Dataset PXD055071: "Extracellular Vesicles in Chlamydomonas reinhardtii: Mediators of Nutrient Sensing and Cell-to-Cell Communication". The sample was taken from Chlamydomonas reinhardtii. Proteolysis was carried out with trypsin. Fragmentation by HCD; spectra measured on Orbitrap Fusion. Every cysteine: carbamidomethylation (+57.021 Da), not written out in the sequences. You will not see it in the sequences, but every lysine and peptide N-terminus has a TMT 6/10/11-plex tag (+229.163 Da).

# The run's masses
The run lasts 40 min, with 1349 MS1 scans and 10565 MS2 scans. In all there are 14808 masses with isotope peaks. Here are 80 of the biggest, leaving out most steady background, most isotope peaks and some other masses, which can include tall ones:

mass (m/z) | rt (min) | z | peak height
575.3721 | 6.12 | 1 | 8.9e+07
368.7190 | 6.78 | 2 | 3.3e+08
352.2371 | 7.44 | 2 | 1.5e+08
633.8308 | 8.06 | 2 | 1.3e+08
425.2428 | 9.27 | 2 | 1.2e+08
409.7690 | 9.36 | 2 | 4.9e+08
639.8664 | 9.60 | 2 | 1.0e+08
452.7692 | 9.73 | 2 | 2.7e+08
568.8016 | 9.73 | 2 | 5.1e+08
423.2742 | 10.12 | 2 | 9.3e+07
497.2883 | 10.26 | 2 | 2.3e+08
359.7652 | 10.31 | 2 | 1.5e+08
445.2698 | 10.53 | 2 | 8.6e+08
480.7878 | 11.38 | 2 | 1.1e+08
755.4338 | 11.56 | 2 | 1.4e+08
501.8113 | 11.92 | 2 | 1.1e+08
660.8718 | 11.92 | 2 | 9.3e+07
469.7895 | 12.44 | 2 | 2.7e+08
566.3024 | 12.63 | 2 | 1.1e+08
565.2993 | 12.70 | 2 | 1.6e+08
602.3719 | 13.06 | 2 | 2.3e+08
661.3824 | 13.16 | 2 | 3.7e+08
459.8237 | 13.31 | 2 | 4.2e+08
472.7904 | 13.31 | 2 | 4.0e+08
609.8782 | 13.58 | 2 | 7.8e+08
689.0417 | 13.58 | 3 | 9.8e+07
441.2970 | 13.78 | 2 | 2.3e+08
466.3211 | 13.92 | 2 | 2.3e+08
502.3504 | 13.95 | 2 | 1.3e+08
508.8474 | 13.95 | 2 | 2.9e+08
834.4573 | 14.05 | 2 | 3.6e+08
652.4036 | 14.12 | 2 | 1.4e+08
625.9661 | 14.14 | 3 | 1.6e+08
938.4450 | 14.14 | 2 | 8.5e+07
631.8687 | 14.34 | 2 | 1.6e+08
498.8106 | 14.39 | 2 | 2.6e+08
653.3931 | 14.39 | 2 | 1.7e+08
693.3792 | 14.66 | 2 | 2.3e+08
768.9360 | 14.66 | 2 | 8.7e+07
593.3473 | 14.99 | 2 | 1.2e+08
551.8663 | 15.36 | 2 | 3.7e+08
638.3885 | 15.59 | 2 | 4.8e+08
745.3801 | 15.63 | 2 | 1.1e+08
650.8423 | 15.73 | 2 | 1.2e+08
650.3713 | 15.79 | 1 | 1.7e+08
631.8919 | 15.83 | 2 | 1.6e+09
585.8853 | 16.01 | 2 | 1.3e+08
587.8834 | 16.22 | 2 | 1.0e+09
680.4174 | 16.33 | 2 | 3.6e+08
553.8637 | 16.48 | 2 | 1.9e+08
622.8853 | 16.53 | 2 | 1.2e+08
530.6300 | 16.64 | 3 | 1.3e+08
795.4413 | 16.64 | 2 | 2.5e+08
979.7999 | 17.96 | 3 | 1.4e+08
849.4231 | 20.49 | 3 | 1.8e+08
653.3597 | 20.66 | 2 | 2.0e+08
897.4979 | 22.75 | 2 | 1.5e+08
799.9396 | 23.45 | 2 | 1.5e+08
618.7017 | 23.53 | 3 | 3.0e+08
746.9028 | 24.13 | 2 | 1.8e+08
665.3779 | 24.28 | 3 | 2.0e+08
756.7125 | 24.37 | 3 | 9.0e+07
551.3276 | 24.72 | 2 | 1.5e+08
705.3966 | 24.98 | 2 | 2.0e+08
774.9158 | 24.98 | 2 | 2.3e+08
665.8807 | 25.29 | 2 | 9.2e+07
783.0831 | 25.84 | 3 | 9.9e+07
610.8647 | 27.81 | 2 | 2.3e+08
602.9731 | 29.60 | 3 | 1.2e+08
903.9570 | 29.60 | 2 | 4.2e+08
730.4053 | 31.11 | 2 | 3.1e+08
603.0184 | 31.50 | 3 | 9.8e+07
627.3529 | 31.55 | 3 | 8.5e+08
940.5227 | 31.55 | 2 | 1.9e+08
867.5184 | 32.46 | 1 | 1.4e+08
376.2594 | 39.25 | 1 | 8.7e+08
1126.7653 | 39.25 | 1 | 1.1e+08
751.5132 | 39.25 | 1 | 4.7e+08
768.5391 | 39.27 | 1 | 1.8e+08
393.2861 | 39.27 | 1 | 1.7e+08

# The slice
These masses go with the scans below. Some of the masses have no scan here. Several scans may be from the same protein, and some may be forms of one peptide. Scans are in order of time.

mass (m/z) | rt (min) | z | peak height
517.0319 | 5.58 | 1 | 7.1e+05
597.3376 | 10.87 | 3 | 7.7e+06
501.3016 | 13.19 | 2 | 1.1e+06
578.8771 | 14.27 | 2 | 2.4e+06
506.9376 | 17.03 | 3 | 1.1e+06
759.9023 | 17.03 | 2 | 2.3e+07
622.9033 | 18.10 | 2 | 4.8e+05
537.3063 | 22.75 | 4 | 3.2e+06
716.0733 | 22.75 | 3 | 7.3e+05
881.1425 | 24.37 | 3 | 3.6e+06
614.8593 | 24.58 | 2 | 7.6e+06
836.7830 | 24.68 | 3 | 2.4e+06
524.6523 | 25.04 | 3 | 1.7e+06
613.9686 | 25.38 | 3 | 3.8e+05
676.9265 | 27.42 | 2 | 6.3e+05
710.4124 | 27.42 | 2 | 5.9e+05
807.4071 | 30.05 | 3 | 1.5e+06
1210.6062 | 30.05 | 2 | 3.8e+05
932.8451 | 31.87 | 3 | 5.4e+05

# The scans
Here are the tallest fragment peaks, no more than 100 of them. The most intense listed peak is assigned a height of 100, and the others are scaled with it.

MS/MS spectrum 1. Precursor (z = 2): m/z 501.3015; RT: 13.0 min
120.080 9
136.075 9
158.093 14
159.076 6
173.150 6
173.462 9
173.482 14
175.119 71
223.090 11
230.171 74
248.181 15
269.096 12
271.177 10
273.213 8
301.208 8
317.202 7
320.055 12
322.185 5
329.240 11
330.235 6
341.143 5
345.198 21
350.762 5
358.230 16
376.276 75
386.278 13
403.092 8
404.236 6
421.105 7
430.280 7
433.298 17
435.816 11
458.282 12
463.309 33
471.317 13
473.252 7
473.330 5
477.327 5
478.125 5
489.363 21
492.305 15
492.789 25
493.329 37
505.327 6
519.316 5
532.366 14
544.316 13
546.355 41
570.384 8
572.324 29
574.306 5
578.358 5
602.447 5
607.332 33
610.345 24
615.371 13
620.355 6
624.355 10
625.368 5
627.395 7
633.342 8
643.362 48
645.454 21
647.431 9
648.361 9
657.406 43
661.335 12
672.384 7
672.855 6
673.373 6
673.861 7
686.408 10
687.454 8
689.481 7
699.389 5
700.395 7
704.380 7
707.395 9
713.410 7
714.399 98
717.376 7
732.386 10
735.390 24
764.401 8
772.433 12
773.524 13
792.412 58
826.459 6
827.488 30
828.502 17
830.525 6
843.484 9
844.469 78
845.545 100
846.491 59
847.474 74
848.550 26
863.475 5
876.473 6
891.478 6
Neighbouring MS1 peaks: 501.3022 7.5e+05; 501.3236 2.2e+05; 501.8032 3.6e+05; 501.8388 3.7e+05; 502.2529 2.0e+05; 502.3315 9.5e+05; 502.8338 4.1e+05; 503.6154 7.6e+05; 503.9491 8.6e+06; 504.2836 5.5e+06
Fragment assignments: y1 (175.119), y4 (430.280), y5 (544.316), y6 (657.406), b1 (345.198), b2 (458.282), b3 (572.324), b4 (643.362), b5 (714.399), b6 (827.488), y1-NH3 (158.093), y2-NH3 (271.177), a1 (317.202), a4 (615.371), a5 (686.408), precursor-NH3(2+) (492.789), whole tag (230.171)
Proposed sequence: DINAAIR, 95%
From: NADP-dependent glyceraldehyde-3-phosphate dehydrogenase (CHLRE_12g556600v5, A0A2K3D5S6)

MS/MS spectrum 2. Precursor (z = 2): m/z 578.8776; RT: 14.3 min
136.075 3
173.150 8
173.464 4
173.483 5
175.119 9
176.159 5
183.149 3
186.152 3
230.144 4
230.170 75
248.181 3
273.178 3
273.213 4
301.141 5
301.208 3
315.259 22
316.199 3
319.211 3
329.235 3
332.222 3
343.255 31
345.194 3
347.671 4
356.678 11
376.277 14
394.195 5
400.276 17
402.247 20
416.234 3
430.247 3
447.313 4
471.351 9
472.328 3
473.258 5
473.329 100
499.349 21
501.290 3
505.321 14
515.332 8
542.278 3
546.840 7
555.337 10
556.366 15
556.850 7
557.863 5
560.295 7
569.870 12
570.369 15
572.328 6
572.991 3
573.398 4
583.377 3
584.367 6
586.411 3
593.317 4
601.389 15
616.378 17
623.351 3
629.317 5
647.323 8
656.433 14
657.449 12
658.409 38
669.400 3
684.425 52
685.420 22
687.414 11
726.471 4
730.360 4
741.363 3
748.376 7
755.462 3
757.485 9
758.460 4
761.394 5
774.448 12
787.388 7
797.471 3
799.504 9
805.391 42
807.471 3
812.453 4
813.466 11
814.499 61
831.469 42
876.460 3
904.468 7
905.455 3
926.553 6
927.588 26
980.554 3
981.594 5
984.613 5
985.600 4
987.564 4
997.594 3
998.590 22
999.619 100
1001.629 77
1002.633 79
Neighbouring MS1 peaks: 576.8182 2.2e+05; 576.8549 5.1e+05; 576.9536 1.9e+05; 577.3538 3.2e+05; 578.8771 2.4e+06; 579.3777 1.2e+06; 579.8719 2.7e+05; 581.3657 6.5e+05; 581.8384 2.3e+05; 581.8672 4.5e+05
Fragment assignments: y1 (376.277), y2 (473.329), y3 (601.389), y4 (658.409), y5 (757.485), y6 (814.499), b1 (343.255), b2 (400.276), b3 (499.349), b4 (556.366), b5 (684.425), y3-H2O (583.377), y3-NH3 (584.367), y6-NH3 (797.471), a1 (315.259), a3 (471.351), a5 (656.433), precursor-H2O(2+) (569.870), precursor-NH3(2+) (570.369), whole tag (230.170)
Proposed sequence: IGVGQPK, 99%
From: CCT-beta (CHLRE_09g416750v5, A0A2K3DG23)

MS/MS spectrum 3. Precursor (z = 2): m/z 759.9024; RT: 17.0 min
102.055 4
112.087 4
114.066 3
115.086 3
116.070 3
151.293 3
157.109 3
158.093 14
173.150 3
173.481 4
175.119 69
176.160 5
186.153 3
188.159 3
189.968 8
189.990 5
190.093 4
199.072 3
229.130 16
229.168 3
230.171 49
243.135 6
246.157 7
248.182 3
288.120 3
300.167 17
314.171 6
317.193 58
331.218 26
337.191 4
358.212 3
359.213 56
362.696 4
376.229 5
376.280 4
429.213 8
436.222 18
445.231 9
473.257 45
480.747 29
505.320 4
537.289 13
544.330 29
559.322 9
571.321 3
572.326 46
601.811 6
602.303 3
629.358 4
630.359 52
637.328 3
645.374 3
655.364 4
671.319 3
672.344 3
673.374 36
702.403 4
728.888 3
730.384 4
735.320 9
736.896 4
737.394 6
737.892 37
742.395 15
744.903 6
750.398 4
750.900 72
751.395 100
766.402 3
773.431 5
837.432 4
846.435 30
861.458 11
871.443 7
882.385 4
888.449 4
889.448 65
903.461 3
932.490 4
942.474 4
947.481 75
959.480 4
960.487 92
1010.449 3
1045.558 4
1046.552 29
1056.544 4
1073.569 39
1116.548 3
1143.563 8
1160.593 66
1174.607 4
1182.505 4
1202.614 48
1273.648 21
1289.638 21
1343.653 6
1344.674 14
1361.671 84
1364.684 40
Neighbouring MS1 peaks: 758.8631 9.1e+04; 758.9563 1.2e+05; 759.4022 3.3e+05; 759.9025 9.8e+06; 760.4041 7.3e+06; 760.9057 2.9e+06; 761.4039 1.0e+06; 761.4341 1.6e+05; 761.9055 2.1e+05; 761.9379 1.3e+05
Fragment assignments: y1 (175.119), y2 (246.157), y3 (317.193), y5 (559.322), y6 (630.359), y8 (846.435), y9 (947.481), y10 (1046.552), y11 (1160.593), b1 (359.213), b2 (473.257), b3 (572.326), b4 (673.374), b6 (889.448), b7 (960.487), b8 (1073.569), b9 (1202.614), b10 (1273.648), y1-H2O (157.109), y1-NH3 (158.093), y2-NH3 (229.130), y3-NH3 (300.167), y4-NH3 (429.213), y11-NH3 (1143.563), b4-H2O (655.364), b5-H2O (742.395), b6-H2O (871.443), b7-H2O (942.474), b8-NH3 (1056.544), a1 (331.218), a3 (544.330), a4 (645.374), a6 (861.458), a7 (932.490), precursor-H2O(2+) (750.900), precursor-NH3(2+) (751.395), internal-LE (243.135), internal-SEA (288.120), internal-EAL (314.171), immonium E (102.055), immonium R-NH3 (112.087), whole tag (230.171)
Proposed sequence: ENVTSEALEAAR, 99%
From: Uncharacterized protein (CHLRE_09g388200v5, A8IZK3)

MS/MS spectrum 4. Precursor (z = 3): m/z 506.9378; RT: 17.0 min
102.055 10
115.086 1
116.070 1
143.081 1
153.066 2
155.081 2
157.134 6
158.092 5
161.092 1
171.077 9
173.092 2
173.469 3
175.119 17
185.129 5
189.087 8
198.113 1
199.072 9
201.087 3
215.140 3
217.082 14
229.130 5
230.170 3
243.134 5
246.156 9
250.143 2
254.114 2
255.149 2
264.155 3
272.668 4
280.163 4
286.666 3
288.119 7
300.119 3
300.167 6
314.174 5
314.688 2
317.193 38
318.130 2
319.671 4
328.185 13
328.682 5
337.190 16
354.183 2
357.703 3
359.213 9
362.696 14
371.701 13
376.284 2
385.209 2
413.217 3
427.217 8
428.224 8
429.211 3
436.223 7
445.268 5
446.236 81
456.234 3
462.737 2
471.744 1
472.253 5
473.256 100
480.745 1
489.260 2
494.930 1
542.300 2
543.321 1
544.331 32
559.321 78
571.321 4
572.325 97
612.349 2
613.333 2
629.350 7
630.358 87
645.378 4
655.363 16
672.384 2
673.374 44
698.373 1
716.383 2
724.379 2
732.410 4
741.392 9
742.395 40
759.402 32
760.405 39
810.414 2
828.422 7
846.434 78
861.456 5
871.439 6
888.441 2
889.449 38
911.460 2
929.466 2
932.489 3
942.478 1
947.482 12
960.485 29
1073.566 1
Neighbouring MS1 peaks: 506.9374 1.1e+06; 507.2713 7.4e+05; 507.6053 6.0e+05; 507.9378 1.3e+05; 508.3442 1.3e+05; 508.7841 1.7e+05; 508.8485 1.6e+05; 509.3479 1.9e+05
The same neutral mass as scan 3, at another charge and at about the same time. Recurring here: scan 3's b8, y1, y2, y3, y5, y6, y8 and y9.
Fragment assignments: y1 (175.119), y2 (246.156), y3 (317.193), y4 (446.236), y5 (559.321), y5(2+) (280.163), y6 (630.358), y7 (759.402), y8 (846.434), y9 (947.482), b1 (359.213), b2 (473.256), b3 (572.325), b4 (673.374), b5 (760.405), b6 (889.449), b7 (960.485), b8 (1073.566), y1-NH3 (158.092), y2-NH3 (229.130), y3-NH3 (300.167), y4-H2O (428.224), y4-NH3 (429.211), y6-H2O (612.349), y6-NH3 (613.333), y7-H2O (741.392), y8-H2O (828.422), y9-H2O (929.466), b2-NH3 (456.234), b4-H2O (655.363), b5-H2O (742.395), b6-H2O (871.439), b7-H2O (942.478), a3 (544.331), a4 (645.378), a5 (732.410), a6 (861.456), a7 (932.489), internal-AA-CO (115.086), internal-AA (143.081), internal-AL-CO (157.134), internal-TS-CO (161.092), internal-TS-H2O (171.077), internal-EA-CO (173.092), internal-AL (185.129), internal-TS (189.087), internal-SE-H2O (199.072), internal-EA (201.087), internal-LE-CO (215.140), internal-SE (217.082), internal-LE (243.134), internal-SEA (288.119), internal-TSE-H2O (300.119), internal-EAL (314.174), internal-TSE (318.130), internal-ALEA (385.209), immonium E (102.055), whole tag (230.170)
Proposed sequence: ENVTSEALEAAR, 99%
From: Uncharacterized protein (CHLRE_09g388200v5, A8IZK3)

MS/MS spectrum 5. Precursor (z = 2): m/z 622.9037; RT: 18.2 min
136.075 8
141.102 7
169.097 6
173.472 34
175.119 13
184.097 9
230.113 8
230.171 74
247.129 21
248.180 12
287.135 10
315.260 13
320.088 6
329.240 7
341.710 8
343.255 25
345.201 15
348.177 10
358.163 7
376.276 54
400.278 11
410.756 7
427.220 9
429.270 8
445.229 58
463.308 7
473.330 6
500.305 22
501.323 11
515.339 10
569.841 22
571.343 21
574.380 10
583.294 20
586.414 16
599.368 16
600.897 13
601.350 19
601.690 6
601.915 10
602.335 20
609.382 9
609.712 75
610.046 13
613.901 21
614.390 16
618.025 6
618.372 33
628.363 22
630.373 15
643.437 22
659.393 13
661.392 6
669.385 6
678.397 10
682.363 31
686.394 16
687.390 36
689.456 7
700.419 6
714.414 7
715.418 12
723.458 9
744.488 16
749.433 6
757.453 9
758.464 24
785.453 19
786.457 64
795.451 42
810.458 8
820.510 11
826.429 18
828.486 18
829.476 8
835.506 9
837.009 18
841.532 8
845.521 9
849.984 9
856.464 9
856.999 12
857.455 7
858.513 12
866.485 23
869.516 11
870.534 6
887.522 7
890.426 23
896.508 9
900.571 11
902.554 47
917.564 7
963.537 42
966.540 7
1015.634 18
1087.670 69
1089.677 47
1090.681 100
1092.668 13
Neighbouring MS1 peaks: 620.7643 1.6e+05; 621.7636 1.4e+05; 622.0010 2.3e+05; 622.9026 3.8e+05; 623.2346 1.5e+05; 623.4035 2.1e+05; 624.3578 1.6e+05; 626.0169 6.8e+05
Fragment assignments: y1 (376.276), y3 (586.414), y4 (643.437), y5 (744.488), y6 (845.521), y7 (902.554), b1 (343.255), b2 (400.278), b3 (501.323), b5 (659.393), a1 (315.260), a3 (473.330), precursor-H2O(2+) (613.901), precursor-NH3(2+) (614.390), whole tag (230.171)
Proposed sequence: IGTTGPIK, 99%
From: Uncharacterized protein (CHLRE_12g554350v5, A0A2K3D5W8)

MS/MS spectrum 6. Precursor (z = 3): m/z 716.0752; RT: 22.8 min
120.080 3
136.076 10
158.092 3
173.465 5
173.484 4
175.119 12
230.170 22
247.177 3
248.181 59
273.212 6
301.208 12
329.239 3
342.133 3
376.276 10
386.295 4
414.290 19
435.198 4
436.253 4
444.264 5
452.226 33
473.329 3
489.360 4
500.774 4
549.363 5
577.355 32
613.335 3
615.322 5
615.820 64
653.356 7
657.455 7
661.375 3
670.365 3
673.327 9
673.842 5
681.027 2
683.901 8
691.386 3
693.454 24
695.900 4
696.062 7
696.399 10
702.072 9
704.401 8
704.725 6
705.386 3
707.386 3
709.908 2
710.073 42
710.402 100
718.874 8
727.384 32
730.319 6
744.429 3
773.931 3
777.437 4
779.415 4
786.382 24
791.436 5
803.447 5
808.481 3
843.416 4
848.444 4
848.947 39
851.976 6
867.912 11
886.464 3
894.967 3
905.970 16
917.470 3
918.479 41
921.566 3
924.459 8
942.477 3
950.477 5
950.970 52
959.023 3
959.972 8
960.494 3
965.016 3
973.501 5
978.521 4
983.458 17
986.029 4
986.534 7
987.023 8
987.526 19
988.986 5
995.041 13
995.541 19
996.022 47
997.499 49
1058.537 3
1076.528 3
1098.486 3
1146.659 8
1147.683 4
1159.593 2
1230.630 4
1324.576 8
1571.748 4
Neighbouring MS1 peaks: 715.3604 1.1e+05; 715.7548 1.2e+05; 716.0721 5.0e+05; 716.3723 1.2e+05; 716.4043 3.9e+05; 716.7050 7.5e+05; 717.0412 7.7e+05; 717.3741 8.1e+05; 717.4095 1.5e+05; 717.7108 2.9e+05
Fragment assignments: y1 (376.276), y2 (489.360), y4 (693.454), y5 (808.481), y6 (921.566), y8 (1146.659), y11(2+) (773.931), y12(2+) (851.976), b1 (329.239), b2 (444.264), b5(2+) (436.253), b6(2+) (500.774), b8(2+) (613.335), b10(2+) (727.384), b10-NH3(2+) (718.874), precursor-H2O(3+) (710.073), precursor-NH3(3+) (710.402), immonium F (120.080), whole tag (230.170)
Proposed sequence: VDRDREPQLN(deam)GFLK, 85%
From: ABC transporter domain-containing protein (CHLRE_14g613950v5, A0A2K3CXF5)

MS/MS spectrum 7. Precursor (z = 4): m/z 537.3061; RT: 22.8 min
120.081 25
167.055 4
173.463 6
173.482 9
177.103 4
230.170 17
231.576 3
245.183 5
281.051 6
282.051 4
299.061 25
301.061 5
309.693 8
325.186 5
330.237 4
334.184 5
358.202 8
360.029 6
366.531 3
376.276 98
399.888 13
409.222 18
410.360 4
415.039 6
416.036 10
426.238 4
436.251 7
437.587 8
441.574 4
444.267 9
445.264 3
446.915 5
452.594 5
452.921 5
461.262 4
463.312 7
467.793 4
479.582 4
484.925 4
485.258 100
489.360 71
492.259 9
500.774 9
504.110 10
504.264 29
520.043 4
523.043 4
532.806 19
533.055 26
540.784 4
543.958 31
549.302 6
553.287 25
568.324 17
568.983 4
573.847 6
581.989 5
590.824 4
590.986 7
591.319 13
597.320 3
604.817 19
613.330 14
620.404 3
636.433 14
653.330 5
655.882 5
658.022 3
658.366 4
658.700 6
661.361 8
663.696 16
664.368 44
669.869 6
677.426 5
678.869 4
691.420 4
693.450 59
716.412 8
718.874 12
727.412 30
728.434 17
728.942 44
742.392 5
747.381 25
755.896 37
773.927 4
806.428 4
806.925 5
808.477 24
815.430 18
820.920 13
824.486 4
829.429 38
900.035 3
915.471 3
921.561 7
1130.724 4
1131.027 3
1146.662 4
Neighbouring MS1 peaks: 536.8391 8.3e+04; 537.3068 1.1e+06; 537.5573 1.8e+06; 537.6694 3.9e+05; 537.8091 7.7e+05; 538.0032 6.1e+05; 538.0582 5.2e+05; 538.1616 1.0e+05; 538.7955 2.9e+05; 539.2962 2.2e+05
The same neutral mass as scan 6, at another charge and at about the same time. Shared peaks include scan 6's b8(2+), y1, y2, y4, y5, y6, y8 and y11(2+).
Fragment assignments: y1 (376.276), y2 (489.360), y2(2+) (245.183), y3 (636.433), y4 (693.450), y5 (808.477), y6 (921.561), y8 (1146.662), y8(2+) (573.847), y10(2+) (716.412), y11(2+) (773.927), y12(3+) (568.324), b2 (444.267), b4(2+) (358.202), b5(2+) (436.251), b6(2+) (500.774), b6(3+) (334.184), b7(2+) (549.302), b7(3+) (366.531), b8(2+) (613.330), b8(3+) (409.222), b9(2+) (669.869), b9(3+) (446.915), b10(3+) (485.258), b11(2+) (755.896), b11(3+) (504.264), b12(2+) (829.429), b12(3+) (553.287), b13(3+) (590.986), b6-NH3(2+) (492.259), b7-NH3(2+) (540.784), b8-NH3(2+) (604.817), b9-NH3(2+) (661.361), b10-NH3(2+) (718.874), b11-NH3(2+) (747.381), b12-NH3(2+) (820.920), precursor-H2O(4+) (532.806), precursor-NH3(4+) (533.055), immonium F (120.081), whole tag (230.170), b13(3+) 13C (591.319)
Proposed sequence: VDRDREPQLN(deam)GFLK, 99%
From: ABC transporter domain-containing protein (CHLRE_14g613950v5, A0A2K3CXF5)

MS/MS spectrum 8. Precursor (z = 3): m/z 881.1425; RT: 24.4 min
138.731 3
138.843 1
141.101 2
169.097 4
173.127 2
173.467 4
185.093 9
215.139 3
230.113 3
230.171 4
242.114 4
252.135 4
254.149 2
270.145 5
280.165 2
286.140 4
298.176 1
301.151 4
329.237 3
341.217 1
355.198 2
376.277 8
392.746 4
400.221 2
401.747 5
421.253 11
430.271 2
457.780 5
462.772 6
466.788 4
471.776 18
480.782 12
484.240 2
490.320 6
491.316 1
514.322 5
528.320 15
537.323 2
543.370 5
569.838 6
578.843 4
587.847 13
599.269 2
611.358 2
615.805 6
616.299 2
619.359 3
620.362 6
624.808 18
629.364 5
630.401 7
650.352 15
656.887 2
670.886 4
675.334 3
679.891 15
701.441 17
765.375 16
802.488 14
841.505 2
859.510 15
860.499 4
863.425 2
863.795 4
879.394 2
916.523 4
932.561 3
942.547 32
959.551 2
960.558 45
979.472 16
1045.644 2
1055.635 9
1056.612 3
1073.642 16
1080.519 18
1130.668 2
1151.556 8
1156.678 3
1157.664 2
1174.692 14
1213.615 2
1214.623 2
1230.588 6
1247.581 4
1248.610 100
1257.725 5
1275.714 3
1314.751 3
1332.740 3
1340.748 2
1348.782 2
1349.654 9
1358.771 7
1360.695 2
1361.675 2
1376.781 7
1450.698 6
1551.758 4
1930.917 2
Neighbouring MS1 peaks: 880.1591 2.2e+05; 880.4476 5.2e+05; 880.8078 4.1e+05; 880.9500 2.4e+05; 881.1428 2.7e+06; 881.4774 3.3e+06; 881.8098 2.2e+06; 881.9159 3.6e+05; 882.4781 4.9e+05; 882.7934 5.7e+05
Fragment assignments: no assignments
Proposed sequence: not identified

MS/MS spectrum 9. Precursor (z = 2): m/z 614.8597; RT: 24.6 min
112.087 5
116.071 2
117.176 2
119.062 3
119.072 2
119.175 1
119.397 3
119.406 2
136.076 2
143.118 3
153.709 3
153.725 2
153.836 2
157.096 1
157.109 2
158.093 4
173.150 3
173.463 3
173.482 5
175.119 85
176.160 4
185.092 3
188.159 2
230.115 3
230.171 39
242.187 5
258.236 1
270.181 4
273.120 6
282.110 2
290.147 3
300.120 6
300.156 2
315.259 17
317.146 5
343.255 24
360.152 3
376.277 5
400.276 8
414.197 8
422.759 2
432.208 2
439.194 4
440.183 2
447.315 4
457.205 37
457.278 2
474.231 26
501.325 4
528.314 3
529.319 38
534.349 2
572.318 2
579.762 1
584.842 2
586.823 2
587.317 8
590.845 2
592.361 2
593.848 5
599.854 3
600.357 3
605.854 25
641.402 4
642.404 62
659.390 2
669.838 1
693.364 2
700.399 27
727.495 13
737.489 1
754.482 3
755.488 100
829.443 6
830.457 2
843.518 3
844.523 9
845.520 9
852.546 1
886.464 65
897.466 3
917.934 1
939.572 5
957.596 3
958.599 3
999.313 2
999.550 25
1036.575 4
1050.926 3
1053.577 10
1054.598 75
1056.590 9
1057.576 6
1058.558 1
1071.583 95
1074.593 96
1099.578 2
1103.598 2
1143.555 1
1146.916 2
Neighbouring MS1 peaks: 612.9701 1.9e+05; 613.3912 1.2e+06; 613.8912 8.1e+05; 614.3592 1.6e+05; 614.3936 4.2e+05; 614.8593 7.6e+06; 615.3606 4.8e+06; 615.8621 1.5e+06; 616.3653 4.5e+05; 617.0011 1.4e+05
Fragment assignments: y1 (175.119), y2 (290.147), y4 (474.231), y5 (587.317), y6 (700.399), y7 (829.443), y8 (886.464), b1 (343.255), b2 (400.276), b3 (529.319), b4 (642.404), b5 (755.488), b6 (852.546), b7 (939.572), b8 (1054.598), y1-H2O (157.109), y1-NH3 (158.093), y2-NH3 (273.120), y3-NH3 (360.152), y4-NH3 (457.205), a1 (315.259), a3 (501.325), a5 (727.495), precursor-H2O(2+) (605.854), internal-PS-CO (157.096), internal-PS (185.092), internal-PSD-H2O (282.110), internal-PSD (300.120), internal-GEL (300.156), immonium R-NH3 (112.087), whole tag (230.171)
Proposed sequence: LGELLPSDR, 99%
From: Carbonic anhydrase 1 (CAH1, P20507) (or a close relative)

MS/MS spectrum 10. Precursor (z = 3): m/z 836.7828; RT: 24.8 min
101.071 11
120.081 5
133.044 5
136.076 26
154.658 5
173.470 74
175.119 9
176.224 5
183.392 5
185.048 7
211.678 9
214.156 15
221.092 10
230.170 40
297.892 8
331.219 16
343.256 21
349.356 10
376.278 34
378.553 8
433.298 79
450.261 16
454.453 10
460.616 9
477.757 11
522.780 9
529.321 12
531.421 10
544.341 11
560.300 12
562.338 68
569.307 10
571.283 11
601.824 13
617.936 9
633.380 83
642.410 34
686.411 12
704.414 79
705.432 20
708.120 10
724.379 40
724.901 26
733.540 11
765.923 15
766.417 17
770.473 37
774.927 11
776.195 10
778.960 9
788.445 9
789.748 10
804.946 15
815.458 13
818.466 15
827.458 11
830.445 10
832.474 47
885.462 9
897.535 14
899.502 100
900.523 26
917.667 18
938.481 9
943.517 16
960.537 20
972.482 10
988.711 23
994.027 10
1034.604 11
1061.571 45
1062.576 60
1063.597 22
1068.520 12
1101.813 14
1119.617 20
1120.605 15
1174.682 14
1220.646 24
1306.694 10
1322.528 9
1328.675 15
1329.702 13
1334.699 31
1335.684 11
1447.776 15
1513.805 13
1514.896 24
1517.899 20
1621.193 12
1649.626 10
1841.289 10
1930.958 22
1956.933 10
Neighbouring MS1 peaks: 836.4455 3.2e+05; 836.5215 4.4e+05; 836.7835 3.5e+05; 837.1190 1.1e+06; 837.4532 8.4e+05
Fragment assignments: y1 (376.278), y2 (433.298), y3 (562.338), y4 (633.380), y5 (704.414), y6 (832.474), y7 (960.537), y8 (1061.571), y9 (1174.682), b1 (331.219), b3 (529.321), b4 (642.410), b5 (770.473), b6 (899.502), b7 (1062.576), b8 (1119.617), b9 (1220.646), b10 (1334.699), b11 (1447.776), y3-H2O (544.341), y5-H2O (686.411), y6-NH3 (815.458), y7-NH3 (943.517), y8-NH3(2+) (522.780), a10 (1306.694), internal-YG (221.092), immonium Q (101.071), immonium Y (136.076), whole tag (230.170)
Proposed sequence: TPTLQEYGTNLTQQAAEGK, 99%
From: Clp R domain-containing protein (CHLRE_43g760497v5, A0A2K3CMT5)

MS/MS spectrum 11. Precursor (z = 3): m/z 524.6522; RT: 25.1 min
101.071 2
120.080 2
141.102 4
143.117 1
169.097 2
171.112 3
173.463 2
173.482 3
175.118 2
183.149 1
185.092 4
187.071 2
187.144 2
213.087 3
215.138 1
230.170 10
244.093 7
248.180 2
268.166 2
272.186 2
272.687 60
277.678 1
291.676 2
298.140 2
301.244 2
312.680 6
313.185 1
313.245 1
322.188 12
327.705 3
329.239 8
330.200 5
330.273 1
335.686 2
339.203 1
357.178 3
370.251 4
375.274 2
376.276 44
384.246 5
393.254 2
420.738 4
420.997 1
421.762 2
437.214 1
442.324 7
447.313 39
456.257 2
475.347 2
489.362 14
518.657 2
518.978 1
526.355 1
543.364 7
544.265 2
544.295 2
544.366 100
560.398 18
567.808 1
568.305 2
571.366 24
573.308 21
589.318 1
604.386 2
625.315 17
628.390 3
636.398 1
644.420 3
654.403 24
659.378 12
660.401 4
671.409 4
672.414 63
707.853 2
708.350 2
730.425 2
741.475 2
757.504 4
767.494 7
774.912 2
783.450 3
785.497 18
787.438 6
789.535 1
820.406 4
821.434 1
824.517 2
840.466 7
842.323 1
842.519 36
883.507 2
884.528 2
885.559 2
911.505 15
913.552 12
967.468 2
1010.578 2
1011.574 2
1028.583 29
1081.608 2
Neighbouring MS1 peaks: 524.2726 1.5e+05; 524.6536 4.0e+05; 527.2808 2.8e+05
Fragment assignments: y1 (376.276), y2 (447.313), y3 (544.366), y3(2+) (272.687), y4(2+) (330.200), y5 (730.425), b1 (329.239), b2 (442.324), b3 (571.366), b4 (672.414), b5 (785.497), b6 (842.519), b7 (913.552), b8 (1028.583), y3-H2O (526.355), y7-NH3 (883.507), b4-H2O (654.403), b5-H2O (767.494), b8-H2O (1010.578), a1 (301.244), a4 (644.420), a5 (757.504), a7 (885.559), precursor-NH3(3+) (518.978), internal-PA-CO (141.102), internal-LG-CO (143.117), internal-PA (169.097), internal-LG (171.112), internal-DP-CO (185.092), internal-AD (187.071), internal-TL-CO (187.144), internal-DP (213.087), internal-TL (215.138), internal-GAD (244.093), internal-LGAD (357.178), whole tag (230.170), b8-H2O 13C (1011.574)
Proposed sequence: VLETLGADPAK, 99%
From: Clp R domain-containing protein (CHLRE_43g760497v5, A0A2K3CMT5)

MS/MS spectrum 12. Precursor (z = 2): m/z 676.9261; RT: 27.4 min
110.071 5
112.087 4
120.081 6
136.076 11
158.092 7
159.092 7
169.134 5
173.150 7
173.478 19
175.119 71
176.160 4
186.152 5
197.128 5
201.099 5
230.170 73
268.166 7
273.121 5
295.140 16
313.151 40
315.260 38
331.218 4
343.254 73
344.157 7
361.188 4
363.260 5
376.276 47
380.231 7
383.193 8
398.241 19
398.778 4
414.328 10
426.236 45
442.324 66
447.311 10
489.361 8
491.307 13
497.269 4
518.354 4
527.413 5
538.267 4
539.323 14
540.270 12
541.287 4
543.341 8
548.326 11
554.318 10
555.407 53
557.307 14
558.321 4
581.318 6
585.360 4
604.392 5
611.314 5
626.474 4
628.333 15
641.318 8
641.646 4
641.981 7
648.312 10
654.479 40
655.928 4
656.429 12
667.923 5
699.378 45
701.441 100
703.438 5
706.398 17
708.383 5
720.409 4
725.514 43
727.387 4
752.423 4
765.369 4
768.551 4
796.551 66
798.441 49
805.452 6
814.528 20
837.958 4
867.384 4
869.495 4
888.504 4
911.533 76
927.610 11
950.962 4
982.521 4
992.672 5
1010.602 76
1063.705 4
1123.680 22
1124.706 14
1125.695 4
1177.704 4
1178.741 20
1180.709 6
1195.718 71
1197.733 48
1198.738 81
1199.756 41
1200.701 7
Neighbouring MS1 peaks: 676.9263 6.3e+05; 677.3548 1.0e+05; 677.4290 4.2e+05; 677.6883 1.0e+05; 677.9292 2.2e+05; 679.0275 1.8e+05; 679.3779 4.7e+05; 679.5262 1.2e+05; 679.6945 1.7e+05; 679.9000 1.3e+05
Fragment assignments: y1 (175.119), y3 (361.188), y5 (557.307), y7 (699.378), y8 (798.441), y9 (911.533), y10 (1010.602), b1 (343.254), b2 (442.324), b3 (555.407), b4 (654.479), b5 (725.514), b6 (796.551), b8 (992.672), b9 (1063.705), b10 (1178.741), y1-NH3 (158.092), y2-NH3 (273.121), y3-NH3 (344.157), y6-NH3 (611.314), a1 (315.260), a2 (414.328), a3 (527.413), a6 (768.551), precursor-H2O(2+) (667.923), internal-PV-CO (169.134), internal-PV (197.128), internal-APV (268.166), internal-PVAD (383.193), immonium R-NH3 (112.087), whole tag (230.170)
Proposed sequence: LVLVAAPVADR, 99%
From: NADP-dependent glyceraldehyde-3-phosphate dehydrogenase (CHLRE_12g556600v5, A0A2K3D5S6)

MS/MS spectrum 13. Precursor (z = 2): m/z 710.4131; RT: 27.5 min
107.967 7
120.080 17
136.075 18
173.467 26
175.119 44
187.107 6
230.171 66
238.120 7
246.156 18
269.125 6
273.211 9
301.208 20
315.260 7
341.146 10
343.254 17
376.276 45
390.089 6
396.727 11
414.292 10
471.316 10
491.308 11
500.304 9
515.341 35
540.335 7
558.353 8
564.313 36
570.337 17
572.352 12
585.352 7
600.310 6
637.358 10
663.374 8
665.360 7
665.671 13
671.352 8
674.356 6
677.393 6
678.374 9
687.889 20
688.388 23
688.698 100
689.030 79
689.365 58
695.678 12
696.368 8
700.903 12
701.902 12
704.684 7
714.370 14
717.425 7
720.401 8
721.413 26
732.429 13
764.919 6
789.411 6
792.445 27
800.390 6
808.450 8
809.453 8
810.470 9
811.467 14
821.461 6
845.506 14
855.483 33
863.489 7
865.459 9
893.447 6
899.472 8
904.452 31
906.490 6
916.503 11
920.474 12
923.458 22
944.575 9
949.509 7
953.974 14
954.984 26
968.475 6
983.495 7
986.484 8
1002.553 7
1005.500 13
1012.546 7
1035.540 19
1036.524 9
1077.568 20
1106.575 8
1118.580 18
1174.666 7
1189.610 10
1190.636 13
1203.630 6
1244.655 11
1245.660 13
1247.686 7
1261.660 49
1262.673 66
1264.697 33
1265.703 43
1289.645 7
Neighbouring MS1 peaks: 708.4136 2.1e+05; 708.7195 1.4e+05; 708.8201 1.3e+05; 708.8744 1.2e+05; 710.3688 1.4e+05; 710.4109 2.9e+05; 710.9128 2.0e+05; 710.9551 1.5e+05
Fragment assignments: y1 (175.119), y2 (246.156), y8 (949.509), y9 (1077.568), b1 (343.254), b2 (471.316), b3 (585.352), b4 (732.429), b5 (845.506), b6 (944.575), b8 (1174.666), a1 (315.260), precursor-NH3(2+) (701.902), immonium F (120.080), whole tag (230.171)
Proposed sequence: IQNFLVTEAR, 90%
From: Protoporphyrinogen oxidase (Ppx1, Q9T0P9)

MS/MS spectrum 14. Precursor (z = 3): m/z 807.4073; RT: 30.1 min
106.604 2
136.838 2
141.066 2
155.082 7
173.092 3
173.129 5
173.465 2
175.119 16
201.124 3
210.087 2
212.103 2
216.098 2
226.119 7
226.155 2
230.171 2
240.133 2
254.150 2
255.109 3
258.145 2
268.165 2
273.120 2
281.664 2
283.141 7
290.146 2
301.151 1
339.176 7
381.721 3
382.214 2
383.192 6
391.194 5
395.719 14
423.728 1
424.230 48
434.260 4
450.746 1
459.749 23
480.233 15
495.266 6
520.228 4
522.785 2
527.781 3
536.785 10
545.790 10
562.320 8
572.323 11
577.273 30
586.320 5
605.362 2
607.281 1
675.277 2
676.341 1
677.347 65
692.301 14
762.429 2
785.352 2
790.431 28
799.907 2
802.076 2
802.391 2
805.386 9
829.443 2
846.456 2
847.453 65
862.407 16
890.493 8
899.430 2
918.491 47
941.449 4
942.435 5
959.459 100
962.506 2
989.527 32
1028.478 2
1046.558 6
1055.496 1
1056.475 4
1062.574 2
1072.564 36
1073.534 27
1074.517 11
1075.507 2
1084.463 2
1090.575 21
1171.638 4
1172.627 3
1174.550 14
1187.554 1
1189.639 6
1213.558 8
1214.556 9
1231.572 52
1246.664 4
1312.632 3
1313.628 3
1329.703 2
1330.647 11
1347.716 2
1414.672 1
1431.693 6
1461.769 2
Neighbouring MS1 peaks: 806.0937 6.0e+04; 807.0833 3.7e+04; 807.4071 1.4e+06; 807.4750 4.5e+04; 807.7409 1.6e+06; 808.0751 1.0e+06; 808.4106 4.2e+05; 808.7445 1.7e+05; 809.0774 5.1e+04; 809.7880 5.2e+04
Fragment assignments: y1 (175.119), y2 (290.146), y3 (391.194), y4 (577.273), y5 (692.301), y6 (805.386), y7 (862.407), y8 (959.459), y8(2+) (480.233), y10 (1174.550), y11 (1231.572), y12 (1330.647), y13 (1431.693), b2 (434.260), b3 (562.320), b4 (677.347), b5 (790.431), b6 (847.453), b7 (918.491), b8 (989.527), b9 (1090.575), b10 (1189.639), b11 (1246.664), b12 (1347.716), b13 (1461.769), y2-NH3 (273.120), y5-NH3 (675.277), y8-H2O (941.449), y8-NH3 (942.435), y9-H2O (1055.496), y9-NH3 (1056.475), y11-H2O (1213.558), y11-NH3 (1214.556), y11-H2O(2+) (607.281), y12-H2O (1312.632), y13-NH3 (1414.672), b6-H2O (829.443), b9-H2O (1072.564), b10-H2O (1171.638), b10-NH3 (1172.627), b12-H2O (1329.703), a7 (890.493), a9 (1062.574), internal-PG (155.082), internal-AT (173.092), internal-TV-CO (173.129), internal-TV (201.124), internal-NP (212.103), internal-TN (216.098), internal-TVG-H2O (240.133), internal-TVG (258.145), internal-PGL (268.165), internal-GAAT (301.151), internal-PGLD (383.192), whole tag (230.171), y12-H2O 13C (1313.628)
Proposed sequence: GFQDLGAATVGTNPGLDWTDR, 99%
From: ABC transporter domain-containing protein (CHLRE_14g613950v5, A0A2K3CXF5)

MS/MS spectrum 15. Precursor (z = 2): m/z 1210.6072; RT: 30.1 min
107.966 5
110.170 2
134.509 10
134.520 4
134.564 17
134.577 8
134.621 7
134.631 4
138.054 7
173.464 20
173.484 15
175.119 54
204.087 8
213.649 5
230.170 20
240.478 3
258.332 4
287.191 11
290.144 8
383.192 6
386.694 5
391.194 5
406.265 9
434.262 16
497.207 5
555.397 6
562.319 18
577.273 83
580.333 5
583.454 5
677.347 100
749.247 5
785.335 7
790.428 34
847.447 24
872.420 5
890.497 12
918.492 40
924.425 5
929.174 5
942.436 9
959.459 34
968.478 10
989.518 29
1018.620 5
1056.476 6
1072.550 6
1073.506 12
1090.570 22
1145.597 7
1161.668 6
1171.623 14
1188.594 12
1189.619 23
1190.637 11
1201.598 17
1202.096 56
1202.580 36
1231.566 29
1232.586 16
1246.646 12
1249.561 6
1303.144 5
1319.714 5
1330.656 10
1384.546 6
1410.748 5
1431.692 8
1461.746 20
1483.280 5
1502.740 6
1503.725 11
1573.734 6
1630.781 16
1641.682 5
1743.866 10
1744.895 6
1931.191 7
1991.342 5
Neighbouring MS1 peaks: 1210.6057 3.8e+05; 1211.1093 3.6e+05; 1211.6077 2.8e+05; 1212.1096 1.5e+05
The same neutral mass as scan 14, at another charge and at about the same time. Shared peaks include that scan's y1, y2, y3, y4, y8, y11, y12 and y13.
Fragment assignments: y1 (175.119), y2 (290.144), y3 (391.194), y4 (577.273), y8 (959.459), y9 (1073.506), y11 (1231.566), y12 (1330.656), y13 (1431.692), y14 (1502.740), y15 (1573.734), y16 (1630.781), y17 (1743.866), y17(2+) (872.420), b1 (287.191), b2 (434.262), b3 (562.319), b4 (677.347), b5 (790.428), b6 (847.447), b7 (918.492), b8 (989.518), b9 (1090.570), b10 (1189.619), b11 (1246.646), b13 (1461.746), y8-NH3 (942.436), y9-NH3 (1056.476), b9-H2O (1072.550), b10-H2O (1171.623), a2 (406.265), a7 (890.497), precursor-H2O(2+) (1201.598), precursor-NH3(2+) (1202.096), internal-PGLD (383.192), whole tag (230.170)
Proposed sequence: GFQDLGAATVGTNPGLDWTDR, 99%
From: ABC transporter domain-containing protein (CHLRE_14g613950v5, A0A2K3CXF5)

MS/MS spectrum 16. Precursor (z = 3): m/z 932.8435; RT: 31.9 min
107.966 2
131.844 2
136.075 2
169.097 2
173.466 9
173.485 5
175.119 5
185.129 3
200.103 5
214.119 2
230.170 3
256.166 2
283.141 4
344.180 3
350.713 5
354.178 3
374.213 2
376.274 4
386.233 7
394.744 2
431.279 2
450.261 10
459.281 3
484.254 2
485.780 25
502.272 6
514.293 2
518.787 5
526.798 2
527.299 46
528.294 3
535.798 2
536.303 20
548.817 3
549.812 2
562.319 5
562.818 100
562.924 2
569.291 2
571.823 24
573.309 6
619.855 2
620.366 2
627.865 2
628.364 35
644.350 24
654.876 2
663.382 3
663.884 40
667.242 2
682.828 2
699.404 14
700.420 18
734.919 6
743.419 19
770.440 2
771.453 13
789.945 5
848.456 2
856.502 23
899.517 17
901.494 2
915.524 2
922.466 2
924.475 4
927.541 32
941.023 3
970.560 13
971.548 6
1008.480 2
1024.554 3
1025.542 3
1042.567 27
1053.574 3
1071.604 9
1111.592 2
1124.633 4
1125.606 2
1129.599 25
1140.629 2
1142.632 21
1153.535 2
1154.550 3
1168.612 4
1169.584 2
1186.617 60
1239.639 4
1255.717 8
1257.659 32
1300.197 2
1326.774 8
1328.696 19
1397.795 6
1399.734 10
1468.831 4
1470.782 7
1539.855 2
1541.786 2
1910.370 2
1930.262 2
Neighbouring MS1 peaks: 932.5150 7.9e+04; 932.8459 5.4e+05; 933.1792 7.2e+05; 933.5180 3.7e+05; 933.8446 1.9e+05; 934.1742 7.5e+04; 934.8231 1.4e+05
Fragment assignments: no assignments
Proposed sequence: not identified

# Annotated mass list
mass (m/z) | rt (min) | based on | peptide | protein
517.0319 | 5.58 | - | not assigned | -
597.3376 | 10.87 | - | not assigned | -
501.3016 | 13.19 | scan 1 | DINAAIR | NADP-dependent glyceraldehyde-3-phosphate dehydrogenase (A0A2K3D5S6)
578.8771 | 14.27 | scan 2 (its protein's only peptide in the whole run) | IGVGQPK | CCT-beta (A0A2K3DG23) (rests on one peptide)
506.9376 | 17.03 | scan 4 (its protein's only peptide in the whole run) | ENVTSEALEAAR | Uncharacterized protein (A8IZK3) (rests on one peptide)
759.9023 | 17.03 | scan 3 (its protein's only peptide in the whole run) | ENVTSEALEAAR | Uncharacterized protein (A8IZK3) (rests on one peptide)
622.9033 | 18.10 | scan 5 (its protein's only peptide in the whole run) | IGTTGPIK | Uncharacterized protein (A0A2K3D5W8) (rests on one peptide)
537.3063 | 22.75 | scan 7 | VDRDREPQLN(deam)GFLK | ABC transporter domain-containing protein (A0A2K3CXF5)
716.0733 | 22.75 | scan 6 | VDRDREPQLN(deam)GFLK | ABC transporter domain-containing protein (A0A2K3CXF5)
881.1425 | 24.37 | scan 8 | not assigned | -
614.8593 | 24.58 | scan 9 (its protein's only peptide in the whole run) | LGELLPSDR | CAH1 (or a close relative) (rests on one peptide)
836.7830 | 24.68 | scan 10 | TPTLQEYGTNLTQQAAEGK | Clp R domain-containing protein (A0A2K3CMT5)
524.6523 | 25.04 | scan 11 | VLETLGADPAK | Clp R domain-containing protein (A0A2K3CMT5)
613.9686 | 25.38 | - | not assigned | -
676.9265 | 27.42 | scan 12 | LVLVAAPVADR | NADP-dependent glyceraldehyde-3-phosphate dehydrogenase (A0A2K3D5S6)
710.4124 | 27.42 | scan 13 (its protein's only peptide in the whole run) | IQNFLVTEAR | Ppx1 (rests on one peptide)
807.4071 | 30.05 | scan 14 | GFQDLGAATVGTNPGLDWTDR | ABC transporter domain-containing protein (A0A2K3CXF5)
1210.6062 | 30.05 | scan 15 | GFQDLGAATVGTNPGLDWTDR | ABC transporter domain-containing protein (A0A2K3CXF5)
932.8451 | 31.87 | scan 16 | not assigned | -

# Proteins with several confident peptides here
- Scans 1 and 12: 2 peptides of NADP-dependent glyceraldehyde-3-phosphate dehydrogenase (CHLRE_12g556600v5, A0A2K3D5S6). These scans cover residues 304-314 and 429-435 of its 498 residues.
- Scans 6, 7, 14 and 15: 2 peptides of ABC transporter domain-containing protein (CHLRE_14g613950v5, A0A2K3CXF5). These scans cover residues 403-423 and 809-822 of its 1022 residues.
- Scans 10 and 11: 2 peptides of Clp R domain-containing protein (CHLRE_43g760497v5, A0A2K3CMT5). These scans cover residues 196-206 and 237-255 of its 271 residues.